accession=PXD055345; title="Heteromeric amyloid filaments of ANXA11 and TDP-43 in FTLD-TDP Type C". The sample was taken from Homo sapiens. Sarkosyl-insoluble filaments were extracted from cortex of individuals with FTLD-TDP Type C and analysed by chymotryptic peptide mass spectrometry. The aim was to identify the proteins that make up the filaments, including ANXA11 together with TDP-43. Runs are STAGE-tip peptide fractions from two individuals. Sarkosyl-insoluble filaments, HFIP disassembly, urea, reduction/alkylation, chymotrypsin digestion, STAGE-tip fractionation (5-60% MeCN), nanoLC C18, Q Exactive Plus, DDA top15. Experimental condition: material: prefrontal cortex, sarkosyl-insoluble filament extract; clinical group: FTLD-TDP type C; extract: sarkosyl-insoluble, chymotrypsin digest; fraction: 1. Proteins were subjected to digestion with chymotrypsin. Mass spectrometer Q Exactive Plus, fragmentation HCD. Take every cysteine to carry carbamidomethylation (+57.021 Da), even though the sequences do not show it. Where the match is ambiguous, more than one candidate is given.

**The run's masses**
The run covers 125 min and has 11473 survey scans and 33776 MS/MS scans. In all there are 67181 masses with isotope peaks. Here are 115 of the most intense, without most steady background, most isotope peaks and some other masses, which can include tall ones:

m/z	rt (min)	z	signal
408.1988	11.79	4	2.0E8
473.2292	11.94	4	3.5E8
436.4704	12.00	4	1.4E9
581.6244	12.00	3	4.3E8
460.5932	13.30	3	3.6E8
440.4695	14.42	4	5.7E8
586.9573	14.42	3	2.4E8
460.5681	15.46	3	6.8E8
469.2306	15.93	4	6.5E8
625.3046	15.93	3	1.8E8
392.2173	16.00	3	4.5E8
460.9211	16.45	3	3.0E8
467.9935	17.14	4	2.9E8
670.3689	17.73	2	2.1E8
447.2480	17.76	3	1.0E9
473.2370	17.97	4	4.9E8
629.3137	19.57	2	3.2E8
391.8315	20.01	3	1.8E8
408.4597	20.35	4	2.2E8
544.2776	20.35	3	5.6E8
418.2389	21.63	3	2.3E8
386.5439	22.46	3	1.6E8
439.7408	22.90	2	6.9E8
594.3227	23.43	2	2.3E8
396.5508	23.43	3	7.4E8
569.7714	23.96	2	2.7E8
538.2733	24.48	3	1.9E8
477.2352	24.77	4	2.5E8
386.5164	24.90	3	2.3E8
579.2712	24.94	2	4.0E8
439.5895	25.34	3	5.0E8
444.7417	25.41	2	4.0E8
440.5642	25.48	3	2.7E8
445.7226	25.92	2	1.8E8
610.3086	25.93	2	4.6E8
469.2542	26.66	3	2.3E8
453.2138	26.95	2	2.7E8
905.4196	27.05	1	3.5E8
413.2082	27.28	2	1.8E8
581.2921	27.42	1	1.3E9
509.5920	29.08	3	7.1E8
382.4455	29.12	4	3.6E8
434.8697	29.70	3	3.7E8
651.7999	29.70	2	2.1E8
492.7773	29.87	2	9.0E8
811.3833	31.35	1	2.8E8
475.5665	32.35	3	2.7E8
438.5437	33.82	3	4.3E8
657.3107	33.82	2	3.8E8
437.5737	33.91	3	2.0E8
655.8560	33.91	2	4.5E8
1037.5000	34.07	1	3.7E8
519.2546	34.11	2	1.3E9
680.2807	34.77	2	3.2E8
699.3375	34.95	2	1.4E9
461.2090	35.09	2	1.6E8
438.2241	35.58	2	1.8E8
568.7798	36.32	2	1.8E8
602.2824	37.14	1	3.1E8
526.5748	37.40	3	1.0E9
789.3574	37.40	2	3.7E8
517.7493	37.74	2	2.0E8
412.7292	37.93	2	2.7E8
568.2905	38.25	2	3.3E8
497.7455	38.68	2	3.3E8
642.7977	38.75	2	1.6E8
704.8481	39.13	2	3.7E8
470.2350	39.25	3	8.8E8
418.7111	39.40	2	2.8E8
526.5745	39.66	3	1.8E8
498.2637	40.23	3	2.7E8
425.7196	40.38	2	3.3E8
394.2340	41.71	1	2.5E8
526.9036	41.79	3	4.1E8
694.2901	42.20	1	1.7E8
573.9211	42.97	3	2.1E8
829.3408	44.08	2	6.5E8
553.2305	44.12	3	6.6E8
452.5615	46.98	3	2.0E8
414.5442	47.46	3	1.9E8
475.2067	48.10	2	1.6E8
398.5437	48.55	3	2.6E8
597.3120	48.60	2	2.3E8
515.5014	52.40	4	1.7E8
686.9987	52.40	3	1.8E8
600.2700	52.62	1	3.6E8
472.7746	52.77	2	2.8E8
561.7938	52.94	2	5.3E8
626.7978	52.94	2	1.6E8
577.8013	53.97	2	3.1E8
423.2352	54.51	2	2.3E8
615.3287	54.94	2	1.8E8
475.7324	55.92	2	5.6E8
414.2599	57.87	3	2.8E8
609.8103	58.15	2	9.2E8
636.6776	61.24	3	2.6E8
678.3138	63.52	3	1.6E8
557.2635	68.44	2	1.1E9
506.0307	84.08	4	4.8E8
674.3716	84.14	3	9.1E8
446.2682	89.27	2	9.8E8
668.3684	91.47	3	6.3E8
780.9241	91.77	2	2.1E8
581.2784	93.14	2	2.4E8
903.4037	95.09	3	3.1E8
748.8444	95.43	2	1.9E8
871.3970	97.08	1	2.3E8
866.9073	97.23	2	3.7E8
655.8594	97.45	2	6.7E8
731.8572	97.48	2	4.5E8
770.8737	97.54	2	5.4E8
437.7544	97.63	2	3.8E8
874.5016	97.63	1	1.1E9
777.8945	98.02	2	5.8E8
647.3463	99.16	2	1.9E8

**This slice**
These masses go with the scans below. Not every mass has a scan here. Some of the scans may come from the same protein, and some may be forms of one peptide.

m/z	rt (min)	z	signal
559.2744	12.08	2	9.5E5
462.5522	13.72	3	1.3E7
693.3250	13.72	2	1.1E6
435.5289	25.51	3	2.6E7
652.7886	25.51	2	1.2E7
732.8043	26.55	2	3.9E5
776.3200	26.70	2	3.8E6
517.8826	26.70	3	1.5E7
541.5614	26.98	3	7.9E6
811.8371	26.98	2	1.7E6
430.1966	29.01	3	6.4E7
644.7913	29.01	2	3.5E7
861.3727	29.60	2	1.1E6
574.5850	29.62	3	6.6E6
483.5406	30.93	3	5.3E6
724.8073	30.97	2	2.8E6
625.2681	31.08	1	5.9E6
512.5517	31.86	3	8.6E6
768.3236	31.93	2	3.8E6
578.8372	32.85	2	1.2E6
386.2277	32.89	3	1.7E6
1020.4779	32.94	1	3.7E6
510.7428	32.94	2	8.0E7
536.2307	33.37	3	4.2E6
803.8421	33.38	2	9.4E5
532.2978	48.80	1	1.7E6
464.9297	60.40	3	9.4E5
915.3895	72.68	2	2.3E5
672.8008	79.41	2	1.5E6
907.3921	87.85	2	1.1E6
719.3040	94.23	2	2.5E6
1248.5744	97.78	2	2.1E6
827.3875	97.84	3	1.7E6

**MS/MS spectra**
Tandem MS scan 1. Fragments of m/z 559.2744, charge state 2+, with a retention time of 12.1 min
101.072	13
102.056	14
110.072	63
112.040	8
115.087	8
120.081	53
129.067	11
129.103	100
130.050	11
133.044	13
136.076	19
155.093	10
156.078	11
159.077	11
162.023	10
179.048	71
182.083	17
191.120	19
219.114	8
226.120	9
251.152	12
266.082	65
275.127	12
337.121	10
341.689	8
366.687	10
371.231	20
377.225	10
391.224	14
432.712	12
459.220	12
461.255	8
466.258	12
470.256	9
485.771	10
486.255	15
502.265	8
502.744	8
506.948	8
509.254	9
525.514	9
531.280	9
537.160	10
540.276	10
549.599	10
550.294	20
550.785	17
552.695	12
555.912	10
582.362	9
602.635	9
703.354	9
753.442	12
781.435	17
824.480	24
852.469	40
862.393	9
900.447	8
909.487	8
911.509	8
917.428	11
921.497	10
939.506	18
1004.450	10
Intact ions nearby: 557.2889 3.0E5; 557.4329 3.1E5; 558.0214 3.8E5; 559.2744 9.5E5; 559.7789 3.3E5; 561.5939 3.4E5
Shortlist:
1) ISHRSTVASC 0.99
Labelled peaks:
- Imm-H, 110.072
- Imm-C(cam), 133.044
- y1, 179.048
- y2, 266.082
- y3, 337.121
- b6^2+, 341.689
- b7^2+, 391.224
- y8^2+, 459.220
- b9-H2O^2+, 461.255
- b9^2+, 470.256
- a7, 753.442
- b7, 781.435
- a8, 824.480
- b8, 852.469
- a9, 911.509
- y8, 917.428
- b9-H2O, 921.497
- b9, 939.506
- y9, 1004.450

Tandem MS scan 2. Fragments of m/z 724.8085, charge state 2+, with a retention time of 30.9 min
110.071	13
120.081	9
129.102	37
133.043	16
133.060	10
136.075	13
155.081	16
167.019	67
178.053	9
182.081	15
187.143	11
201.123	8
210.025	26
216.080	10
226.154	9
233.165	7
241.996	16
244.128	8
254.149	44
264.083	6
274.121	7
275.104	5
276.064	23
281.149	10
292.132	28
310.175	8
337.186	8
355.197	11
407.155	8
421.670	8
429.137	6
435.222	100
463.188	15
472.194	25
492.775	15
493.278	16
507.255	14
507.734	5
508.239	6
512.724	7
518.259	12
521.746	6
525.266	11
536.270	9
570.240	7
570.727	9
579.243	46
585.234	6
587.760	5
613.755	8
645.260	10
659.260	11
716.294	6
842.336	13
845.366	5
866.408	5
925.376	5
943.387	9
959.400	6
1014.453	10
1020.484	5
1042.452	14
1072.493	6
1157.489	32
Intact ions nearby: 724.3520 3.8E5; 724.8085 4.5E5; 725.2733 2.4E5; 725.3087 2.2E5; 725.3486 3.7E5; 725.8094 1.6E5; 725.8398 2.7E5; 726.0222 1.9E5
Shortlist:
1) CMHRQETVDCL 0.99
Labelled peaks:
- Imm-H, 110.071
- a1, 133.043
- a2, 264.083
- y2-H2O, 274.121
- y2, 292.132
- y3, 407.155
- b6^2+, 421.670
- b3, 429.137
- b7-H2O^2+, 463.188
- b7^2+, 472.194
- b8-H2O^2+, 512.724
- b9-H2O^2+, 570.240
- b9-NH3^2+, 570.727
- b9^2+, 579.243
- b4, 585.234
- b10^2+, 659.260
- parent-NH3^2+, 716.294
- b6, 842.336
- b7-H2O, 925.376
- b7, 943.387
- a8, 1014.453
- y8, 1020.484
- b8, 1042.452
- b9, 1157.489

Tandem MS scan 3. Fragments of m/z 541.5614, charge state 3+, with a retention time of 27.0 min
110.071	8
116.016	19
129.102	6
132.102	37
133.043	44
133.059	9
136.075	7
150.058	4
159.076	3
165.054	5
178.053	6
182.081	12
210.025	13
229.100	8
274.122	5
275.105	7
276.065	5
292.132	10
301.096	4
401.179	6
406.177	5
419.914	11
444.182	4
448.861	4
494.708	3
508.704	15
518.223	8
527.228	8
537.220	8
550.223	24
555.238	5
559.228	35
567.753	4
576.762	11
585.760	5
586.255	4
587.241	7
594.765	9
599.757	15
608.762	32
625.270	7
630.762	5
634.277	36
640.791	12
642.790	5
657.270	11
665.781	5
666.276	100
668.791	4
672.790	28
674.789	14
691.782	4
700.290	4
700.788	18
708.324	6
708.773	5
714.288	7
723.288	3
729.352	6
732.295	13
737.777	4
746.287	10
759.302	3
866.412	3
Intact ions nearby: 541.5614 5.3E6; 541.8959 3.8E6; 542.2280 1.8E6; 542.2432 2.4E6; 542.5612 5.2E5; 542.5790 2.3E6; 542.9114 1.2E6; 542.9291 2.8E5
Compared with scan 2, the neutral mass is about 174.06 Da heavier. The peaks in common include that scan's y2. Shifted by that mass, divided by the ion's charge: that scan's b4 to 759.302 (b6 here), b6^2+ to 508.704 (b8^2+ here), b7^2+ to 559.228 (b9^2+ here), b9^2+ to 666.276 (b11^2+ here), b10^2+ to 746.287 (b12^2+ here).
Shortlist:
1) ASCM[Oxidation]HRQETVDCL 0.98
Labelled peaks:
- Imm-H, 110.071
- y1, 132.102
- Imm-C(cam), 133.043
- b2, 159.076
- y2-H2O, 274.122
- internal DC, 276.065
- y2, 292.132
- b3-H2O, 301.096
- b7^2+, 444.182
- b8^2+, 508.704
- b9-H2O^2+, 550.223
- b9^2+, 559.228
- b10-H2O^2+, 599.757
- b10^2+, 608.762
- b11-H2O^2+, 657.270
- b11^2+, 666.276
- b12-NH3^2+, 737.777
- b12^2+, 746.287
- b6, 759.302

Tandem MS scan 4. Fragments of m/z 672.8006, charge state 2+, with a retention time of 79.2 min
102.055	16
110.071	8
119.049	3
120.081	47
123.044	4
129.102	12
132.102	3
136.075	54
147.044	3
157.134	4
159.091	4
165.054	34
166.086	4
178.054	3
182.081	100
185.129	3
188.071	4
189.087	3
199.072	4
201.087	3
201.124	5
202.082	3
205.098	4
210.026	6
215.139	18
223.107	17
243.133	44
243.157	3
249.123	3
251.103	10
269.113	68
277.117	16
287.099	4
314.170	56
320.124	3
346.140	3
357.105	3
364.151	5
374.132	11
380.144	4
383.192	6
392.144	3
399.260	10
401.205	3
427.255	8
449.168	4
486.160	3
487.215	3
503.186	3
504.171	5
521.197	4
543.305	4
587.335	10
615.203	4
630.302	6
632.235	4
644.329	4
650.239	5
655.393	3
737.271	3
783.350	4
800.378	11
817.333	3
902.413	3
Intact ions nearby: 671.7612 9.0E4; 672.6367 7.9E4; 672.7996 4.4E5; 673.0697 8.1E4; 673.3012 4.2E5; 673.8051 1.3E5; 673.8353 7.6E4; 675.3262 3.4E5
Shortlist:
1) IEAISNGDFESY 0.98
Labelled peaks:
- Imm-E, 102.055
- Imm-F, 120.081
- Imm-Y, 136.075
- internal AI-CO, 157.134
- y1, 182.081
- internal AI, 185.129
- internal EA, 201.087
- internal IS, 201.124
- internal SN, 202.082
- a2, 215.139
- b2, 243.133
- internal FE-CO, 249.123
- y2-H2O, 251.103
- y2, 269.113
- internal FE, 277.117
- internal NGD, 287.099
- b3, 314.170
- internal GDF, 320.124
- internal FES-H2O, 346.140
- internal FES, 364.151
- internal SNGD, 374.132
- y3-H2O, 380.144
- internal DFE, 392.144
- a4, 399.260
- internal EAIS, 401.205
- b4, 427.255
- internal GDFE, 449.168
- b8-NH3, 783.350
- b8, 800.378

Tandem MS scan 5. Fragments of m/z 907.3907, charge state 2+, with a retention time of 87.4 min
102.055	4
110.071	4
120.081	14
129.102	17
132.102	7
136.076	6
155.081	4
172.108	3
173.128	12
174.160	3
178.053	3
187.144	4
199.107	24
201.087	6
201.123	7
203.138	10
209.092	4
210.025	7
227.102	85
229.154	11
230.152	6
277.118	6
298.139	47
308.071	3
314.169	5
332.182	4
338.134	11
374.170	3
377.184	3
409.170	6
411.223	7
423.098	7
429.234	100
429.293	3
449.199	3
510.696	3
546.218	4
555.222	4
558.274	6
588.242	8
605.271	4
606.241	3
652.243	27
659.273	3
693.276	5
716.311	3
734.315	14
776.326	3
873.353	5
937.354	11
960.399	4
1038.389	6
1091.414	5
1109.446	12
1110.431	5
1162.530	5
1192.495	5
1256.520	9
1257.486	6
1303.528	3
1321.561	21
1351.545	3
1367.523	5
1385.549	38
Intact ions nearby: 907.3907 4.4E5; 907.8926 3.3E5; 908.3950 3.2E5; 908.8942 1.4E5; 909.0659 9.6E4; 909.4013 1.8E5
Shortlist:
1) TKM[Oxidation]CDPGMTAFEPEAL 0.99
Labelled peaks:
- Imm-E, 102.055
- Imm-F, 120.081
- y1, 132.102
- internal PG, 155.081
- internal EP-CO, 199.107
- internal EA, 201.087
- y2, 203.138
- internal EP-H2O, 209.092
- internal EP, 227.102
- b2, 230.152
- internal FE, 277.118
- internal PEA, 298.139
- internal M[Oxidation]C, 308.071
- y3-H2O, 314.169
- y3, 332.182
- internal FEP, 374.170
- b3, 377.184
- y4-H2O, 411.223
- internal M[Oxidation]CD, 423.098
- y4, 429.234
- internal TAFE, 449.199
- b9-H2O^2+, 510.696
- b10-H2O^2+, 546.218
- b10^2+, 555.222
- y5, 558.274
- b5-CH4SO, 588.242
- internal PGMTAF, 605.271
- b5, 652.243
- b12^2+, 693.276
- b8-CH4SO, 873.353
- b8, 937.354
- b9, 1038.389
- b10-H2O, 1091.414
- b10, 1109.446
- y11, 1162.530
- b11, 1256.520
- b12-H2O, 1367.523
- b12, 1385.549

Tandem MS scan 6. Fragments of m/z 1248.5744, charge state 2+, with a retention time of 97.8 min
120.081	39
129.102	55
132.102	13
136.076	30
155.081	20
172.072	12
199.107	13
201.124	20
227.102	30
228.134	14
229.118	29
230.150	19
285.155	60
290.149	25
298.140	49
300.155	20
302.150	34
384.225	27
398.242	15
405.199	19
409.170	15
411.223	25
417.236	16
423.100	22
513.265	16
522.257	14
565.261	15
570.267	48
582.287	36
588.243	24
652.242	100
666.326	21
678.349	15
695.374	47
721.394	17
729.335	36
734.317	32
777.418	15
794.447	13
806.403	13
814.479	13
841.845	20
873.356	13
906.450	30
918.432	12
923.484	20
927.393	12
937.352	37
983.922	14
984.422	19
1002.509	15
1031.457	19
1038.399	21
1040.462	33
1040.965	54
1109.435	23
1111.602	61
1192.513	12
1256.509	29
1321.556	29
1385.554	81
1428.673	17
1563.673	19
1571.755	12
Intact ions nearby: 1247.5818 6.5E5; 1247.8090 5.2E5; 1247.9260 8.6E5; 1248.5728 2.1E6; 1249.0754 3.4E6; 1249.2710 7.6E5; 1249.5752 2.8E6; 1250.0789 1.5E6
Compared with scan 5, this peptide measures about 682.37 Da heavier. Recurring here: scan 5's b2, b5, b8, b9, b10, b11, b12 and y1. Shifted by that mass: scan 5's y4 to 1111.602 (y11 here).
Shortlist:
1) TKM[Oxidation]CDPGMTAFEPEALGNLVEGL 0.98
Labelled peaks:
- Imm-F, 120.081
- y1, 132.102
- b2, 230.150
- internal LGN, 285.155
- internal PEA, 298.140
- y3-H2O, 300.155
- internal GNLV, 384.225
- internal LGNL, 398.242
- internal PEAL, 411.223
- y4, 417.236
- internal M[Oxidation]CD, 423.100
- internal PEALGN, 582.287
- b5-CH4SO, 588.243
- b5, 652.242
- b15^2+, 841.845
- b8-CH4SO, 873.356
- b8, 937.352
- b18^2+, 983.922
- b18^2+ iso1, 984.422
- b19-H2O^2+, 1031.457
- b9, 1038.399
- b19^2+, 1040.462
- b19^2+ iso1, 1040.965
- b10, 1109.435
- y11, 1111.602
- b11-CH4SO, 1192.513
- b11, 1256.509
- b12-CH4SO, 1321.556
- b12, 1385.554

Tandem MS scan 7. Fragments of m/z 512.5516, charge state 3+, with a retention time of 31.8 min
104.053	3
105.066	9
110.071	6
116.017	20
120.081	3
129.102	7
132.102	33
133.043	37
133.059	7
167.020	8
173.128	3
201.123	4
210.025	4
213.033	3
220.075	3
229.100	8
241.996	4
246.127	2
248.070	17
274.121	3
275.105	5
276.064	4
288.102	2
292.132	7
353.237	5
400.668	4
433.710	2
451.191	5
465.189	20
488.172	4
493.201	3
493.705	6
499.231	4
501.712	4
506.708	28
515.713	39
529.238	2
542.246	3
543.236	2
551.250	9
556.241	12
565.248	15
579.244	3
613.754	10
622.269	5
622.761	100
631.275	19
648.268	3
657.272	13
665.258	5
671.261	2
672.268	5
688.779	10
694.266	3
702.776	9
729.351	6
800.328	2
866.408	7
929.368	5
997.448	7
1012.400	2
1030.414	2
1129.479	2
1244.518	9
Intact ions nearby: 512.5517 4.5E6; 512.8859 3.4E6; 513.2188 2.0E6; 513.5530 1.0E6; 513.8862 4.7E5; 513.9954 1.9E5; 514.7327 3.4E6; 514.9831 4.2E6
Relative to scan 2, the neutral mass is about 87.03 Da heavier. Shared peaks include that scan's y2. Shifted by that mass, divided by the ion's charge: that scan's b4 to 672.268 (b5 here), b6 to 929.368 (b7 here), b6^2+ to 465.189 (b7^2+ here), b7 to 1030.414 (b8 here), b7^2+ to 515.713 (b8^2+ here).
Shortlist:
1) SCMHRQETVDCL 0.99
Labelled peaks:
- Imm-M, 104.053
- Imm-H, 110.071
- y1, 132.102
- Imm-C(cam), 133.043
- internal TV-CO, 173.128
- internal TV, 201.123
- a2, 220.075
- b2, 248.070
- y2-H2O, 274.121
- internal DC, 276.064
- y2, 292.132
- b6^2+, 400.668
- b7^2+, 465.189
- b8-H2O^2+, 506.708
- b8^2+, 515.713
- b9-H2O^2+, 556.241
- b9^2+, 565.248
- b10-H2O^2+, 613.754
- b10^2+, 622.761
- b5, 672.268
- b11-NH3^2+, 694.266
- b11^2+, 702.776
- b6, 800.328
- b7, 929.368
- b8-H2O, 1012.400
- b8, 1030.414
- b9, 1129.479
- b10, 1244.518

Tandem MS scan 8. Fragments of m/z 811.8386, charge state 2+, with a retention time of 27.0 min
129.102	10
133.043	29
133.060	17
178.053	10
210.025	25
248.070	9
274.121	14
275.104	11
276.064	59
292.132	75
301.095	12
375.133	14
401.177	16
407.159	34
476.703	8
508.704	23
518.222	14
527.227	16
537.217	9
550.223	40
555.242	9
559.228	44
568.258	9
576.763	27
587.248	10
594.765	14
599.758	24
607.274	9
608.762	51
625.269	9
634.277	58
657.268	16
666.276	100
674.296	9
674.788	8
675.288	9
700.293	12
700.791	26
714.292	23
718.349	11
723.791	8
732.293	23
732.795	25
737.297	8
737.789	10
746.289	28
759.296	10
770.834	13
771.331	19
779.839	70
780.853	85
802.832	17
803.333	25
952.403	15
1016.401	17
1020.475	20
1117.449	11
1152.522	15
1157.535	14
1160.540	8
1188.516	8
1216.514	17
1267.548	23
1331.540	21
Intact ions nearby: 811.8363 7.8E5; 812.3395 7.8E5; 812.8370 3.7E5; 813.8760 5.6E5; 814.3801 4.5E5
Same neutral mass as scan 3, in a different charge state and at about the same time. The peaks in common include that scan's b6, b8^2+, b9^2+, b10^2+, b11^2+, b12^2+ and y2.
Shortlist:
1) ASCM[Oxidation]HRQETVDCL 0.99
Labelled peaks:
- Imm-C(cam), 133.043
- internal SC, 248.070
- y2-H2O, 274.121
- internal DC, 276.064
- y2, 292.132
- b3-H2O, 301.095
- internal VDC, 375.133
- y3, 407.159
- b8^2+, 508.704
- b9-H2O^2+, 550.223
- b9^2+, 559.228
- b10-H2O^2+, 599.758
- y5, 607.274
- b10^2+, 608.762
- b11-H2O^2+, 657.268
- b11^2+, 666.276
- y11-H2O^2+, 723.791
- b12^2+, 746.289
- b6, 759.296
- parent-CH4SO^2+, 779.839
- parent-H2O^2+, 802.832
- parent-H2O^2+ iso1, 803.333
- b8-CH4SO, 952.403
- b8, 1016.401
- y8, 1020.475
- b9, 1117.449
- b10-CH4SO, 1152.522
- y9, 1157.535
- a10, 1188.516
- b10, 1216.514
- b11-CH4SO, 1267.548
- b11, 1331.540

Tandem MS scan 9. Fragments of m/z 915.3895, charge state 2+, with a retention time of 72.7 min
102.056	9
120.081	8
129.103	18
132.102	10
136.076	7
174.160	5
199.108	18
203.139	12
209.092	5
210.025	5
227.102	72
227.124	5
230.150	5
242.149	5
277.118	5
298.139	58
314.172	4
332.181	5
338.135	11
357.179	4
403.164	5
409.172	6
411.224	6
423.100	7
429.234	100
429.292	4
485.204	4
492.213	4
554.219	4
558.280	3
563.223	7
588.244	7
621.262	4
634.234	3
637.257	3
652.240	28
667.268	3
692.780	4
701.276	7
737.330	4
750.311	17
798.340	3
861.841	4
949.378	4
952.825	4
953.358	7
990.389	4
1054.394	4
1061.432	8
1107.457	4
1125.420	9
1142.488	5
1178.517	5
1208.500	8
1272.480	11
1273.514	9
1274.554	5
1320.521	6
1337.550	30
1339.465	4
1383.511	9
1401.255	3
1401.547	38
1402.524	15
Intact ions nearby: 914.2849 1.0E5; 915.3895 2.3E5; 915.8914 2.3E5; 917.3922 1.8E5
Against scan 5, this peptide measures about 16.00 Da heavier. Recurring here: that scan's b2, b5, y1, y2, y3, y4 and y5. Moved by the same mass, divided by the ion's charge: scan 5's b8 to 953.358, b9 to 1054.394, b10 to 1125.420, b10^2+ to 563.223, b12 to 1401.547.
Shortlist:
1) TKM[Oxidation]CDPGM[Oxidation]TAFEPEAL 0.98
Labelled peaks:
- Imm-E, 102.056
- Imm-F, 120.081
- y1, 132.102
- y2, 203.139
- b2, 230.150
- internal PEA, 298.139
- y3-H2O, 314.172
- y3, 332.181
- internal PGM[Oxidation]T, 403.164
- y4-H2O, 411.224
- internal M[Oxidation]CD, 423.100
- y4, 429.234
- b10-H2O^2+, 554.219
- y5, 558.280
- b10^2+, 563.223
- b5-CH4SO, 588.244
- b5-H2O, 634.234
- b5, 652.240
- b12^2+, 701.276
- b8, 953.358
- b9, 1054.394
- b10-CH4SO, 1061.432
- b10, 1125.420
- b11-CH4SO, 1208.500
- b12-CH4SO, 1337.550
- b12, 1401.547

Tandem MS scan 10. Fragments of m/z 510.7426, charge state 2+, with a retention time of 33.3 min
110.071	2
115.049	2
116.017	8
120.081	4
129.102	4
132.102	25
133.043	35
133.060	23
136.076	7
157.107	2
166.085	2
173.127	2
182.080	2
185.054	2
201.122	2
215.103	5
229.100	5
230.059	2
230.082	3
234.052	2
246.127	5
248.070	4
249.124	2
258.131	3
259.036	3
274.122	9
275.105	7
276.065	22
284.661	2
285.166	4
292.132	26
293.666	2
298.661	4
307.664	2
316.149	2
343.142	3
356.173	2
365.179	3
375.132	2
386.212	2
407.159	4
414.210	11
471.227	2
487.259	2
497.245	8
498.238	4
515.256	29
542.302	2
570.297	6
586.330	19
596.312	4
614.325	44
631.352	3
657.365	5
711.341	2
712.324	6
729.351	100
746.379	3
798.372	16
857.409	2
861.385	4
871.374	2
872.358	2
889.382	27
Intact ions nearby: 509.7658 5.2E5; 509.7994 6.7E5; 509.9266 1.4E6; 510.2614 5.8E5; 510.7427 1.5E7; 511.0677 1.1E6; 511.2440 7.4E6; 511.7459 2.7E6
Relative to scan 2, the neutral mass is about 428.13 Da lighter. Recurring here: that scan's y2 and y3. Moved by the same mass, divided by the ion's charge: scan 2's b6 to 414.210 (b3 here), b7 to 515.256 (b4 here), b7^2+ to 258.131 (b4^2+ here), b8 to 614.325 (b5 here), b9 to 729.351 (b6 here).
Shortlist:
1) RQETVDCL 0.99
Labelled peaks:
- y1, 132.102
- Imm-C(cam), 133.043
- internal TV-CO, 173.127
- internal TV, 201.122
- internal VD, 215.103
- internal DC-CO, 248.070
- b4-H2O^2+, 249.124
- b4^2+, 258.131
- y2-H2O, 274.122
- internal DC, 276.065
- b2, 285.166
- y2, 292.132
- b5-H2O^2+, 298.661
- b5^2+, 307.664
- internal TVD, 316.149
- b6-H2O^2+, 356.173
- b6^2+, 365.179
- internal VDC, 375.132
- a3, 386.212
- y3, 407.159
- b3, 414.210
- a4, 487.259
- b4-H2O, 497.245
- b4, 515.256
- a5, 586.330
- b5-H2O, 596.312
- b5, 614.325
- b6-H2O, 711.341
- b6-NH3, 712.324
- b6, 729.351
- a7, 861.385
- b7-H2O, 871.374
- b7-NH3, 872.358
- b7, 889.382

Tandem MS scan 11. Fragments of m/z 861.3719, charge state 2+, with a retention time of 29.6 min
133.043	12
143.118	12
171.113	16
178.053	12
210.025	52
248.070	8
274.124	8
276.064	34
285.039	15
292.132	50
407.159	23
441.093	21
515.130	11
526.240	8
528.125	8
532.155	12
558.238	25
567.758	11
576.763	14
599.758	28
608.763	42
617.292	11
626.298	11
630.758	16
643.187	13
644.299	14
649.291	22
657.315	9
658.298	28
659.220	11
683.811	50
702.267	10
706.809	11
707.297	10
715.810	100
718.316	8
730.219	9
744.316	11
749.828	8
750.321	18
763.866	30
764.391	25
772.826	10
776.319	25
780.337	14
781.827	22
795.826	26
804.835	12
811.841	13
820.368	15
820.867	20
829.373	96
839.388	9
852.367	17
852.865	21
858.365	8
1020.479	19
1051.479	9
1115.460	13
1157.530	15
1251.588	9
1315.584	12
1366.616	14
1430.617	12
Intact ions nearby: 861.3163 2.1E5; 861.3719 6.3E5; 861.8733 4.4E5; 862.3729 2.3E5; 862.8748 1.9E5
Relative to scan 8, this peptide measures about 99.07 Da heavier. Recurring here: scan 8's y2, y3, y8 and y9. Moved by the same mass, divided by the ion's charge: that scan's b6 to 858.365 (b7 here), b8 to 1115.460 (b9 here), b8^2+ to 558.238 (b9^2+ here), b9^2+ to 608.763 (b10^2+ here), b10 to 1315.584 (b11 here).
Shortlist:
1) VASCM[Oxidation]HRQETVDCL 0.99
Labelled peaks:
- Imm-C(cam), 133.043
- a2, 143.118
- b2, 171.113
- internal SC, 248.070
- y2-H2O, 274.124
- internal DC, 276.064
- y2, 292.132
- y3, 407.159
- b9^2+, 558.238
- b10-H2O^2+, 599.758
- b10^2+, 608.763
- b11-H2O^2+, 649.291
- b11^2+, 658.298
- b6, 702.267
- b12-H2O^2+, 706.809
- b12-NH3^2+, 707.297
- b12^2+, 715.810
- y12-CH4SO^2+, 744.316
- y12^2+, 776.319
- b13^2+, 795.826
- y13^2+, 811.841
- parent-CH4SO^2+, 829.373
- parent-H2O^2+, 852.367
- parent-NH3^2+, 852.865
- b7, 858.365
- y8, 1020.479
- b9, 1115.460
- y9, 1157.530
- b11-CH4SO, 1251.588
- b11, 1315.584
- b12-CH4SO, 1366.616
- b12, 1430.617

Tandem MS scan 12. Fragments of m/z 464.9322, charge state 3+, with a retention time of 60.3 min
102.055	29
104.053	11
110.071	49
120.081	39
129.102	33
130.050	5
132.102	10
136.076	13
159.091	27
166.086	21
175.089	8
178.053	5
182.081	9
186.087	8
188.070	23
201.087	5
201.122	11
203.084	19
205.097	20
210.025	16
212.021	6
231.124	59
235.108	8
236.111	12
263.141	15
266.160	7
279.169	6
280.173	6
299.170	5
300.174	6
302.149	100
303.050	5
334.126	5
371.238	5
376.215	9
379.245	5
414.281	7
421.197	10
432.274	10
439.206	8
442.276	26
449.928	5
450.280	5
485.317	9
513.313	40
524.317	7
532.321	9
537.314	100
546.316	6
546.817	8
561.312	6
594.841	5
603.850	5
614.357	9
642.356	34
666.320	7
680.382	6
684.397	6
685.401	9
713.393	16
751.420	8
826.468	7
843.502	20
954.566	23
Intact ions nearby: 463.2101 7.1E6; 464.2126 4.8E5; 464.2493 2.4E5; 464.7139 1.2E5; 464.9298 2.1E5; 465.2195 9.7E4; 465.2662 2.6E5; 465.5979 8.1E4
Shortlist:
1) RITAAEALKHPW 0.90
Labelled peaks:
- Imm-E, 102.055
- Imm-H, 110.071
- Imm-W, 159.091
- internal AE, 201.087
- y1, 205.097
- internal KH, 266.160
- y2, 302.149
- b3, 371.238
- y6^2+, 376.215
- internal LKH, 379.245
- a4, 414.281
- y3-H2O, 421.197
- y3, 439.206
- b4, 442.276
- internal ALKH, 450.280
- a5, 485.317
- b5, 513.313
- b10-H2O^2+, 537.314
- b10^2+, 546.316
- b10^2+ iso1, 546.817
- b11^2+, 594.841
- a6, 614.357
- b6, 642.356
- y5, 680.382
- a7, 685.401
- b7, 713.393
- y6, 751.420
- b8, 826.468
- b9, 954.566

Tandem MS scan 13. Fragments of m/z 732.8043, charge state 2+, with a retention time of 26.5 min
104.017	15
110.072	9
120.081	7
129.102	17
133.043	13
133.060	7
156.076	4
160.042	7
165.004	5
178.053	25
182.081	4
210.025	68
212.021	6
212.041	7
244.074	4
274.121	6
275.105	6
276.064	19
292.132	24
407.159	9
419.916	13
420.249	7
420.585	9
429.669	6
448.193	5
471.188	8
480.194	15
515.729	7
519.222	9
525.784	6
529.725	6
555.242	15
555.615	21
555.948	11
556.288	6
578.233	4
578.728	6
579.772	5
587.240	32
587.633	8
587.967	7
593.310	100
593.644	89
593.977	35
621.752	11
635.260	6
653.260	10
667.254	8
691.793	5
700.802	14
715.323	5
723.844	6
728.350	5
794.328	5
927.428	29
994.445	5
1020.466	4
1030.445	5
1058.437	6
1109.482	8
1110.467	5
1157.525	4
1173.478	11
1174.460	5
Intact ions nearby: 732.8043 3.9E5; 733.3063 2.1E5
Relative to scan 2, the neutral mass is about 15.99 Da heavier. Recurring here: that scan's y2, y3 and y8. Shifted by that mass, divided by the ion's charge: scan 2's b6^2+ to 429.669, b7^2+ to 480.194, b8 to 1058.437, b9 to 1173.478, b9^2+ to 587.240.
Shortlist:
1) CM[Oxidation]HRQETVDCL 0.98
Labelled peaks:
- Imm-H, 110.072
- a1, 133.043
- b2-CH4SO, 244.074
- y2-H2O, 274.121
- y2, 292.132
- y3, 407.159
- b6^2+, 429.669
- b7-H2O^2+, 471.188
- b7^2+, 480.194
- b8^2+, 529.725
- b9-H2O^2+, 578.233
- b9-NH3^2+, 578.728
- b9^2+, 587.240
- b10^2+, 667.254
- parent-CH4SO^2+, 700.802
- b6-CH4SO, 794.328
- b8-CH4SO, 994.445
- y8, 1020.466
- a8, 1030.445
- b8, 1058.437
- b9-CH4SO, 1109.482
- y9, 1157.525
- b9, 1173.478

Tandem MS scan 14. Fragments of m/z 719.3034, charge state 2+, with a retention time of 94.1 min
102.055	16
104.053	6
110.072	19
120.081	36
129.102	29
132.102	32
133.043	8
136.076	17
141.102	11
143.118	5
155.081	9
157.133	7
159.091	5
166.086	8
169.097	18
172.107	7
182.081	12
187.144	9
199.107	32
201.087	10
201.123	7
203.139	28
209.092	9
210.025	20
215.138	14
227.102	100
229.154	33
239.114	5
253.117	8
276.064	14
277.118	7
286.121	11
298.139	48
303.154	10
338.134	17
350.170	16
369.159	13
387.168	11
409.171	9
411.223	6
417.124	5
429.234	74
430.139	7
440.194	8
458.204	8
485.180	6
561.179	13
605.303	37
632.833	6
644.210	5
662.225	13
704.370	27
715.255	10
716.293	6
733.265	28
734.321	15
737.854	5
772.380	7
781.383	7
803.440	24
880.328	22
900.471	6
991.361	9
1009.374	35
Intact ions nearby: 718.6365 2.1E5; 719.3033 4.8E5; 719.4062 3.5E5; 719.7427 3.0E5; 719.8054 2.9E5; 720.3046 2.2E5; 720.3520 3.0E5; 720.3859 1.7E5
Compared with scan 5, the neutral mass is about 376.17 Da lighter. Recurring here: scan 5's y1, y2 and y4. Shifted by that mass: that scan's b5 to 276.064 (b2 here), b8 to 561.179 (b5 here), b9 to 662.225 (b6 here), b10 to 733.265 (b7 here), b11 to 880.328 (b8 here).
Shortlist:
1) CDPGMTAFEPEAL 0.99
Labelled peaks:
- Imm-E, 102.055
- Imm-M, 104.053
- Imm-F, 120.081
- y1, 132.102
- a1, 133.043
- y2, 203.139
- b2, 276.064
- internal PGM, 286.121
- internal PEA, 298.139
- internal PGMT, 387.168
- y4-H2O, 411.223
- y4, 429.234
- b4, 430.139
- internal PGMTA, 458.204
- b5, 561.179
- b6-H2O, 644.210
- b6, 662.225
- b7-H2O, 715.255
- b7, 733.265
- b8, 880.328
- b9-H2O, 991.361
- b9, 1009.374

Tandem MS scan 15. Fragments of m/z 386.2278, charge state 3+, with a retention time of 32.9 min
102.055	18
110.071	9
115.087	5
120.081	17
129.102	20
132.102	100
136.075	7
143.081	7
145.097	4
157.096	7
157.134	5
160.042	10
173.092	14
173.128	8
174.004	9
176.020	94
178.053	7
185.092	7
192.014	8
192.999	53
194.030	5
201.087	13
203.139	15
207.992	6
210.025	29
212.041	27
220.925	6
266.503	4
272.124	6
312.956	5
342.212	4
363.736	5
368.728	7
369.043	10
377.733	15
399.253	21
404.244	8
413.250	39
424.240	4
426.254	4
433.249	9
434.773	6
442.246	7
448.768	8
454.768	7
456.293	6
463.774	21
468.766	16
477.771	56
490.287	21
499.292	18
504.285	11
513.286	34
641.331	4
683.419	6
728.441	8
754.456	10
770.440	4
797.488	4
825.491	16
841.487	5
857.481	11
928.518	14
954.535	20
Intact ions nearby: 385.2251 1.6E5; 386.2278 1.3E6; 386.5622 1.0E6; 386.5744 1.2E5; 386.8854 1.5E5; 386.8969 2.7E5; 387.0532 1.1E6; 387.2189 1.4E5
Shortlist:
1) PSKRITAAEAL 0.99
Labelled peaks:
- Imm-E, 102.055
- y1, 132.102
- b3^2+, 157.096
- b2, 185.092
- y2, 203.139
- internal AAE, 272.124
- b6^2+, 342.212
- b7-H2O^2+, 368.728
- b7^2+, 377.733
- b8-H2O^2+, 404.244
- b8^2+, 413.250
- b9-H2O^2+, 468.766
- b9^2+, 477.771
- b10-H2O^2+, 504.285
- b10^2+, 513.286
- b6, 683.419
- b7, 754.456
- b8, 825.491
- b9, 954.535

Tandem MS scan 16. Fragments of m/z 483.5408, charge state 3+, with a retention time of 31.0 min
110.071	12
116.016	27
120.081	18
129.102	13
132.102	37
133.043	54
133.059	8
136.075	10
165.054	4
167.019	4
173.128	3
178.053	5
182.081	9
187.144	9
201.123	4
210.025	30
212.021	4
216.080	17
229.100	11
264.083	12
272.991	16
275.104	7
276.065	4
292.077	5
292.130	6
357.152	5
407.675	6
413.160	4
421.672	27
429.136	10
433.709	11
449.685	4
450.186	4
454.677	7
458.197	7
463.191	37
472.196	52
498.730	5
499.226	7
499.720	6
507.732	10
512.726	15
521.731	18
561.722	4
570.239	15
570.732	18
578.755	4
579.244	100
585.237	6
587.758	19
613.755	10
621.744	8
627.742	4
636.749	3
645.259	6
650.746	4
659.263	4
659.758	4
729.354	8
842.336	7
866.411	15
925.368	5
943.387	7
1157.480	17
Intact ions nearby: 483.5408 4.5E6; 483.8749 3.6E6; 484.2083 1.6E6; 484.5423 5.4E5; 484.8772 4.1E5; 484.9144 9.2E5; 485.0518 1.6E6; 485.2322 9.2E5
Same neutral mass as scan 2, at another charge and at about the same time. Recurring here: scan 2's b6, b6^2+, b7, b7^2+, b9, b9^2+, b10^2+ and y2.
Shortlist:
1) CMHRQETVDCL 0.99
Labelled peaks:
- Imm-H, 110.071
- y1, 132.102
- a1, 133.043
- internal TV-CO, 173.128
- internal TV, 201.123
- a2, 264.083
- internal DC, 276.065
- b2, 292.077
- y2, 292.130
- b5^2+, 357.152
- b6-NH3^2+, 413.160
- b6^2+, 421.672
- b3, 429.136
- b7-H2O^2+, 463.191
- b7^2+, 472.196
- b8-H2O^2+, 512.726
- b8^2+, 521.731
- b9-H2O^2+, 570.239
- b9-NH3^2+, 570.732
- b9^2+, 579.244
- b4, 585.237
- b10-NH3^2+, 650.746
- b10^2+, 659.263
- b6, 842.336
- b7-H2O, 925.368
- b7, 943.387
- b9, 1157.480

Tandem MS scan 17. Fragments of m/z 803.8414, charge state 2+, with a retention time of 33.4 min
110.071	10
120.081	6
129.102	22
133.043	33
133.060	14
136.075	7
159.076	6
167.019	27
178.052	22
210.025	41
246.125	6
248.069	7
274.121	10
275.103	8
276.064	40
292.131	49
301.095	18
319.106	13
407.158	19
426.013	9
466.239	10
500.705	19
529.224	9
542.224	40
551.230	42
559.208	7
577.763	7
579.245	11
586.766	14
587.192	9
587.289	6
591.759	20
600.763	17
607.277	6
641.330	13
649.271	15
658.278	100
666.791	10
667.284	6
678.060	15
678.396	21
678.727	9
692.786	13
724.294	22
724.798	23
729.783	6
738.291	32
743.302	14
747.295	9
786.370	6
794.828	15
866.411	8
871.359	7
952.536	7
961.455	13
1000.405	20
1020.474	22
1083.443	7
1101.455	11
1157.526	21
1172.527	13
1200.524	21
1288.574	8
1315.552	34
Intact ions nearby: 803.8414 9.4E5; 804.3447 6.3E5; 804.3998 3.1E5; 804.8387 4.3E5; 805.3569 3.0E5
Against scan 3, this peptide measures about 15.99 Da lighter. Shared peaks include scan 3's b2 and y2. Shifted by that mass, divided by the ion's charge: that scan's b6 to 743.302, b8^2+ to 500.705, b9^2+ to 551.230, b10^2+ to 600.763, b11^2+ to 658.278.
Shortlist:
1) ASCMHRQETVDCL 0.99
Labelled peaks:
- Imm-H, 110.071
- Imm-C(cam), 133.043
- b2, 159.076
- internal SC, 248.069
- y2-H2O, 274.121
- internal DC, 276.064
- y2, 292.131
- b3-H2O, 301.095
- b3, 319.106
- y3, 407.158
- b8^2+, 500.705
- b9-H2O^2+, 542.224
- b9^2+, 551.230
- b10-H2O^2+, 591.759
- b10^2+, 600.763
- y5, 607.277
- b11-H2O^2+, 649.271
- b11^2+, 658.278
- y11^2+, 724.798
- b12-NH3^2+, 729.783
- b12^2+, 738.291
- b6, 743.302
- parent-H2O^2+, 794.828
- b7, 871.359
- b8, 1000.405
- y8, 1020.474
- b9-H2O, 1083.443
- b9, 1101.455
- y9, 1157.526
- a10, 1172.527
- b10, 1200.524
- y10, 1288.574
- b11, 1315.552

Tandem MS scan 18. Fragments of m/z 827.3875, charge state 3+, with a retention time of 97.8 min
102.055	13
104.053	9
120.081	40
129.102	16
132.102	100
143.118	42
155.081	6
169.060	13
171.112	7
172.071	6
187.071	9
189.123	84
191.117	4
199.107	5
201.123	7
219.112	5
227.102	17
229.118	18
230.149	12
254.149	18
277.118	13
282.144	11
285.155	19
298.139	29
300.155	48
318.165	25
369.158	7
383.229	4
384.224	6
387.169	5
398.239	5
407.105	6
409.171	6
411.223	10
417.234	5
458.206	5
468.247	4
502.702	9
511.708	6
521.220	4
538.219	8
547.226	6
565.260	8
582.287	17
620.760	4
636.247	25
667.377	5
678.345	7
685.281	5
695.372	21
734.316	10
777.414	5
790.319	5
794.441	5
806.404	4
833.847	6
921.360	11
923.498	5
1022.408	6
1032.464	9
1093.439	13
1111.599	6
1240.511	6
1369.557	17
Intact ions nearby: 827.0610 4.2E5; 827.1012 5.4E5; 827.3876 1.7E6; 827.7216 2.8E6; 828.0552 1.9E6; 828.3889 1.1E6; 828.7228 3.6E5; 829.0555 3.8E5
Relative to scan 6, this peptide measures about 15.99 Da lighter. Recurring here: that scan's b2, y1, y4 and y11. Shifted by that mass: that scan's b5 to 636.247, b8 to 921.360, b9 to 1022.408, b10 to 1093.439, b11 to 1240.511.
Shortlist:
1) TKMCDPGMTAFEPEALGNLVEGL 0.99
Labelled peaks:
- Imm-E, 102.055
- Imm-M, 104.053
- Imm-F, 120.081
- y1, 132.102
- internal PG, 155.081
- internal EG-H2O, 169.060
- y2-H2O, 171.112
- internal GN, 172.071
- internal EG, 187.071
- y2, 189.123
- internal AF-CO, 191.117
- internal EP-CO, 199.107
- internal VE-CO, 201.123
- internal AF, 219.112
- internal EP, 227.102
- internal VE, 229.118
- b2, 230.149
- internal FE, 277.118
- internal LGN, 285.155
- internal PEA, 298.139
- y3-H2O, 300.155
- y3, 318.165
- internal GNLV, 384.224
- internal PGMT, 387.169
- internal LGNL, 398.239
- internal MCD, 407.105
- internal PEAL, 411.223
- y4, 417.234
- internal PGMTA, 458.206
- internal PEALG, 468.247
- b9-H2O^2+, 502.702
- b9^2+, 511.708
- b4, 521.220
- b10-H2O^2+, 538.219
- b10^2+, 547.226
- internal PEALGN, 582.287
- b11^2+, 620.760
- b5, 636.247
- b12^2+, 685.281
- b7, 790.319
- b15^2+, 833.847
- b8, 921.360
- b9, 1022.408
- b19^2+, 1032.464
- b10, 1093.439
- y11, 1111.599
- b11, 1240.511
- b12, 1369.557

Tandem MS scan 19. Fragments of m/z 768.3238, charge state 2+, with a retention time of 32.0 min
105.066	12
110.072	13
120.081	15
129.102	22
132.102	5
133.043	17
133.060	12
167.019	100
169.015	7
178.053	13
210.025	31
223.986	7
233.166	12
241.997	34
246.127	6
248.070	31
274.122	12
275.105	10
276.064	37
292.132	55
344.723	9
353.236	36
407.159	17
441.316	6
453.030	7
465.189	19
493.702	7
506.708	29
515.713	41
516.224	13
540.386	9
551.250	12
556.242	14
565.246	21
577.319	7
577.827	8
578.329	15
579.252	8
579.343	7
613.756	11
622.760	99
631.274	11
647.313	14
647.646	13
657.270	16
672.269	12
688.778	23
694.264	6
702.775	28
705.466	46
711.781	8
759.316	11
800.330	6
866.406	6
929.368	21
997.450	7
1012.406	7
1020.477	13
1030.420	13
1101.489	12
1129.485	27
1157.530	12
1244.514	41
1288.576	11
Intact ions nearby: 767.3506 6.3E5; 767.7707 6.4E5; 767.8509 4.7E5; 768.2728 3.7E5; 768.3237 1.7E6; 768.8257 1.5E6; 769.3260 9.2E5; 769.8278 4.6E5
Same neutral mass as scan 7, at another charge and at about the same time. The peaks in common include that scan's b8^2+, b9, b9^2+, b10, b10^2+, b11^2+, y1 and y2.
Shortlist:
1) SCMHRQETVDCL 0.99
Labelled peaks:
- Imm-H, 110.072
- y1, 132.102
- Imm-C(cam), 133.043
- b2, 248.070
- y2-H2O, 274.122
- internal DC, 276.064
- y2, 292.132
- y3, 407.159
- b7^2+, 465.189
- b8-H2O^2+, 506.708
- b8^2+, 515.713
- b9-H2O^2+, 556.242
- b9^2+, 565.246
- b10-H2O^2+, 613.756
- b10^2+, 622.760
- b5, 672.269
- b11-NH3^2+, 694.264
- b11^2+, 702.775
- parent-H2O^2+, 759.316
- b6, 800.330
- b7, 929.368
- b8-H2O, 1012.406
- y8, 1020.477
- b8, 1030.420
- a9, 1101.489
- b9, 1129.485
- y9, 1157.530
- b10, 1244.514
- y10, 1288.576

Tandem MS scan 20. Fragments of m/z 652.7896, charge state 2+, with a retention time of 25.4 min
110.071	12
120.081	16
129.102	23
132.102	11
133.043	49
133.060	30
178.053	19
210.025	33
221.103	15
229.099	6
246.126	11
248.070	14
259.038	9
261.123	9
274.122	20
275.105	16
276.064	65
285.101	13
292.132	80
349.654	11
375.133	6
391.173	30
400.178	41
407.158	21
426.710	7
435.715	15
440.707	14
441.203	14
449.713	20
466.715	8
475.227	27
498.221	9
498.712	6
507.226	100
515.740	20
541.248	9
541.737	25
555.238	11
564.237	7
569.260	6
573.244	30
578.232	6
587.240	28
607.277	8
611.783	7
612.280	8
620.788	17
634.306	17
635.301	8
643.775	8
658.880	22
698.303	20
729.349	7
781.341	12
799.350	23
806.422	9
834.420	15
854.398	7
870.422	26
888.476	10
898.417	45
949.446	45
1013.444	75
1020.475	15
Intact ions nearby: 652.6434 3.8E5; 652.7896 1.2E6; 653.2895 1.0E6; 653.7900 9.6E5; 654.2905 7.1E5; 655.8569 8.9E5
Against scan 13, the neutral mass is about 160.03 Da lighter. The peaks in common include scan 13's y2, y3 and y8. Moved by the same mass, divided by the ion's charge: scan 13's b6^2+ to 349.654 (b5^2+ here), b7^2+ to 400.178 (b6^2+ here), b8 to 898.417 (b7 here), b8^2+ to 449.713 (b7^2+ here), b9 to 1013.444 (b8 here).
Shortlist:
1) M[Oxidation]HRQETVDCL 0.95
Labelled peaks:
- Imm-H, 110.071
- y1, 132.102
- Imm-C(cam), 133.043
- b2-CH4SO, 221.103
- internal DC-CO, 248.070
- y2-H2O, 274.122
- internal DC, 276.064
- b2, 285.101
- y2, 292.132
- b5^2+, 349.654
- internal VDC, 375.133
- b6-H2O^2+, 391.173
- b6^2+, 400.178
- y3, 407.158
- b7-H2O^2+, 440.707
- b3, 441.203
- b7^2+, 449.713
- b8-H2O^2+, 498.221
- b8-NH3^2+, 498.712
- b8^2+, 507.226
- b4, 569.260
- b9-H2O^2+, 578.232
- b9^2+, 587.240
- y5, 607.277
- parent-CH4SO^2+, 620.788
- b5-CH4SO, 634.306
- b5, 698.303
- b6-H2O, 781.341
- b6, 799.350
- b7-CH4SO, 834.420
- a7, 870.422
- b7, 898.417
- b8-CH4SO, 949.446
- b8, 1013.444
- y8, 1020.475

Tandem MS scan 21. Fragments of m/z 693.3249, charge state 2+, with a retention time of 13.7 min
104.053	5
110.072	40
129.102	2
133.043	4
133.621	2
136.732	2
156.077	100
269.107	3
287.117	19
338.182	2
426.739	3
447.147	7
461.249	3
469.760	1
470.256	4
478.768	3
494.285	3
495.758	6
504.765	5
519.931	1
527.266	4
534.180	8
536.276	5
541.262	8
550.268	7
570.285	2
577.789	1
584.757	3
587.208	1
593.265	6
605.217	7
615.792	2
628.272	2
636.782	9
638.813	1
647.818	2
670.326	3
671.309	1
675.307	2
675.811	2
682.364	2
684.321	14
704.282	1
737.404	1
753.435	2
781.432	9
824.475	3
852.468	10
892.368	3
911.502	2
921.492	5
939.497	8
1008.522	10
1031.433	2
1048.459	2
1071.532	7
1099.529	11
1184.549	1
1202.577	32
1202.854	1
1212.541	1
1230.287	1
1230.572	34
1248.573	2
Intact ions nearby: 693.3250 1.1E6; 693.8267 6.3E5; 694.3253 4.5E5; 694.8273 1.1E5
Relative to scan 1, the neutral mass is about 268.10 Da heavier. Recurring here: that scan's b7, b8, b9 and b9^2+. Moved by the same mass, divided by the ion's charge: that scan's y1 to 447.147 (y3 here), y2 to 534.180 (y4 here), y3 to 605.217 (y5 here), y8^2+ to 593.265 (y10^2+ here).
Shortlist:
1) ISHRSTVASCMH 0.99
Labelled peaks:
- Imm-M, 104.053
- Imm-H, 110.072
- Imm-C(cam), 133.043
- y1, 156.077
- y2-H2O, 269.107
- y2, 287.117
- b3, 338.182
- b8^2+, 426.739
- y3, 447.147
- b9-H2O^2+, 461.249
- b9^2+, 470.256
- b4, 494.285
- y4, 534.180
- b10-H2O^2+, 541.262
- b10^2+, 550.268
- y10-NH3^2+, 584.757
- y5-H2O, 587.208
- y10^2+, 593.265
- y5, 605.217
- b11^2+, 615.792
- y11-NH3^2+, 628.272
- y11^2+, 636.782
- b6, 682.364
- parent-H2O^2+, 684.321
- y6, 704.282
- a7, 753.435
- b7, 781.432
- a8, 824.475
- b8, 852.468
- y8, 892.368
- a9, 911.502
- b9-H2O, 921.492
- b9, 939.497
- y9-NH3, 1031.433
- y9, 1048.459
- a10, 1071.532
- b10, 1099.529
- a11, 1202.577
- b11, 1230.572

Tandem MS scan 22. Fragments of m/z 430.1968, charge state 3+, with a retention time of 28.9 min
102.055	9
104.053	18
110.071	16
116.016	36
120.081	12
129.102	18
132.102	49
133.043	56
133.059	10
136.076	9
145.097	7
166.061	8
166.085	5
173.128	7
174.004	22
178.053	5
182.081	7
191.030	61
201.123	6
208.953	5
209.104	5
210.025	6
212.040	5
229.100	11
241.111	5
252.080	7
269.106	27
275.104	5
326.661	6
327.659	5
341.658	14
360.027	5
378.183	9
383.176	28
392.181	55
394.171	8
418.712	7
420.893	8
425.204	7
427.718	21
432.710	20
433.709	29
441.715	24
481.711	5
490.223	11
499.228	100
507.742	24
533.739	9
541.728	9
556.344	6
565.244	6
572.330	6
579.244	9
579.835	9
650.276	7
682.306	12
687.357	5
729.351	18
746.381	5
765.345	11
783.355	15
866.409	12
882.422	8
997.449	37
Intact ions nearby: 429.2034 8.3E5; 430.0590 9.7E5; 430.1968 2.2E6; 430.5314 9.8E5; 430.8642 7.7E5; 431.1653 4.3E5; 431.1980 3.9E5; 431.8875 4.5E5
Relative to scan 20, this peptide measures about 16.00 Da lighter. Recurring here: scan 20's y1. Moved by the same mass, divided by the ion's charge: scan 20's b2 to 269.106, b3 to 425.204, b5 to 682.306, b5^2+ to 341.658, b6 to 783.355.
Shortlist:
1) MHRQETVDCL 0.99
Labelled peaks:
- Imm-E, 102.055
- Imm-M, 104.053
- Imm-H, 110.071
- y1, 132.102
- Imm-C(cam), 133.043
- internal TV-CO, 173.128
- internal TV, 201.123
- a2, 241.111
- b2, 269.106
- b5^2+, 341.658
- b6-H2O^2+, 383.176
- b6^2+, 392.181
- b3, 425.204
- b7-H2O^2+, 432.710
- b7^2+, 441.715
- b8-H2O^2+, 490.223
- b8^2+, 499.228
- b9^2+, 579.244
- b5, 682.306
- b6-H2O, 765.345
- b6, 783.355
- b7, 882.422
- b8, 997.449

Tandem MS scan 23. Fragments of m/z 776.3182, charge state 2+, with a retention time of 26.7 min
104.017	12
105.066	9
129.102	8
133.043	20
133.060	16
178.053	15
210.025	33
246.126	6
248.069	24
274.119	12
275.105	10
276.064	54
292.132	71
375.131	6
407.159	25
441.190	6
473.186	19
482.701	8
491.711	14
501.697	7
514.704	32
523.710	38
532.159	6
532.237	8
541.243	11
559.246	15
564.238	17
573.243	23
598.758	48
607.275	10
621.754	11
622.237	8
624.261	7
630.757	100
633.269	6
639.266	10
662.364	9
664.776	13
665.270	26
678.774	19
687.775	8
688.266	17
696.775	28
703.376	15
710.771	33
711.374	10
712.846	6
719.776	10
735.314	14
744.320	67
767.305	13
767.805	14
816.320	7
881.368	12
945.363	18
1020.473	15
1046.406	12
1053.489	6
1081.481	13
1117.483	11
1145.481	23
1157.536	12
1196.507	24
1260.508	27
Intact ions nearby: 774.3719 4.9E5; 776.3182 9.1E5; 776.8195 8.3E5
Compared with scan 19, the neutral mass is about 15.99 Da heavier. Shared peaks include scan 19's b2, y2, y3, y8 and y9. Shifted by that mass, divided by the ion's charge: scan 19's b5 to 688.266, b6 to 816.320, b7 to 945.363, b7^2+ to 473.186, b8 to 1046.406.
Shortlist:
1) SCM[Oxidation]HRQETVDCL 0.99
Labelled peaks:
- Imm-C(cam), 133.043
- b2, 248.069
- y2-H2O, 274.119
- internal DC, 276.064
- y2, 292.132
- internal VDC, 375.131
- y3, 407.159
- b7^2+, 473.186
- b8-H2O^2+, 514.704
- b8^2+, 523.710
- b4, 532.159
- b9-H2O^2+, 564.238
- b9^2+, 573.243
- y5, 607.275
- b10-H2O^2+, 621.754
- b10^2+, 630.757
- b5, 688.266
- b11^2+, 710.771
- parent-CH4SO^2+, 744.320
- parent-NH3^2+, 767.805
- b6, 816.320
- b7-CH4SO, 881.368
- b7, 945.363
- y8, 1020.473
- b8, 1046.406
- b9-CH4SO, 1081.481
- a9, 1117.483
- b9, 1145.481
- y9, 1157.536
- b10-CH4SO, 1196.507
- b10, 1260.508

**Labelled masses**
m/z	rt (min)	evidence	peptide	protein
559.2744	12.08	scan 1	ISHRSTVASC	CAMK2A
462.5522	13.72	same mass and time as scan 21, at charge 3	ISHRSTVASCMH	CAMK2A
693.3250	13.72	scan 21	ISHRSTVASCMH	CAMK2A
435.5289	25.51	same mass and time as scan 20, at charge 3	M[Oxidation]HRQETVDCL	CAMK2A (or a close relative)
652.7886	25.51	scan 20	M[Oxidation]HRQETVDCL	CAMK2A (or a close relative)
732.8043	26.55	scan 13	CM[Oxidation]HRQETVDCL	CAMK2A
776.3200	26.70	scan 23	SCM[Oxidation]HRQETVDCL	CAMK2A
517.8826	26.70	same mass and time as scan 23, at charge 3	SCM[Oxidation]HRQETVDCL	CAMK2A
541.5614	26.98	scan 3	ASCM[Oxidation]HRQETVDCL	CAMK2A
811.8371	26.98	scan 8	ASCM[Oxidation]HRQETVDCL	CAMK2A
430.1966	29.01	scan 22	MHRQETVDCL	CAMK2A (or a close relative)
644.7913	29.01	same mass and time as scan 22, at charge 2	MHRQETVDCL	CAMK2A (or a close relative)
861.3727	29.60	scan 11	VASCM[Oxidation]HRQETVDCL	CAMK2A
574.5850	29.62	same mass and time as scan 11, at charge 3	VASCM[Oxidation]HRQETVDCL	CAMK2A
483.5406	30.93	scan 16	CMHRQETVDCL	CAMK2A
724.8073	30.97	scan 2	CMHRQETVDCL	CAMK2A
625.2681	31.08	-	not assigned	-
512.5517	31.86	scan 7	SCMHRQETVDCL	CAMK2A
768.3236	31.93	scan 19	SCMHRQETVDCL	CAMK2A
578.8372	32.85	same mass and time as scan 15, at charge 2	PSKRITAAEAL	CAMK2A
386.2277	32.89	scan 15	PSKRITAAEAL	CAMK2A
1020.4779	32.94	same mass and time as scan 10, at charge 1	RQETVDCL	CAMK2A (or a close relative)
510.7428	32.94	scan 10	RQETVDCL	CAMK2A (or a close relative)
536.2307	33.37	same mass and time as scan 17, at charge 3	ASCMHRQETVDCL	CAMK2A
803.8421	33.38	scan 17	ASCMHRQETVDCL	CAMK2A
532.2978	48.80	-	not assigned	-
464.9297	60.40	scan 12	RITAAEALKHPW	CAMK2A
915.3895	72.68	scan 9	TKM[Oxidation]CDPGM[Oxidation]TAFEPEAL	CAMK2A
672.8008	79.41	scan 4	IEAISNGDFESY	CAMK2A
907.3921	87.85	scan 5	TKM[Oxidation]CDPGMTAFEPEAL	CAMK2A
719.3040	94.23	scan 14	CDPGMTAFEPEAL	CAMK2A
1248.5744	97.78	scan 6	TKM[Oxidation]CDPGMTAFEPEALGNLVEGL	CAMK2A
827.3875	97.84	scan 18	TKMCDPGMTAFEPEALGNLVEGL	CAMK2A

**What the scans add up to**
- Scans 1, 2, 3, 4, 5, 6, 7, 8, 9, 10, 11, 12, 13, 14, 15, 16, 17, 18, 19, 20, 21, 22 and 23: 14 peptides of Calcium/calmodulin-dependent protein kinase type II subunit alpha (CAMK2A, Q9UQM7). These scans cover residues 256-290 and 358-392 of its 478 residues. 2 of the peptides could also come from a close relative.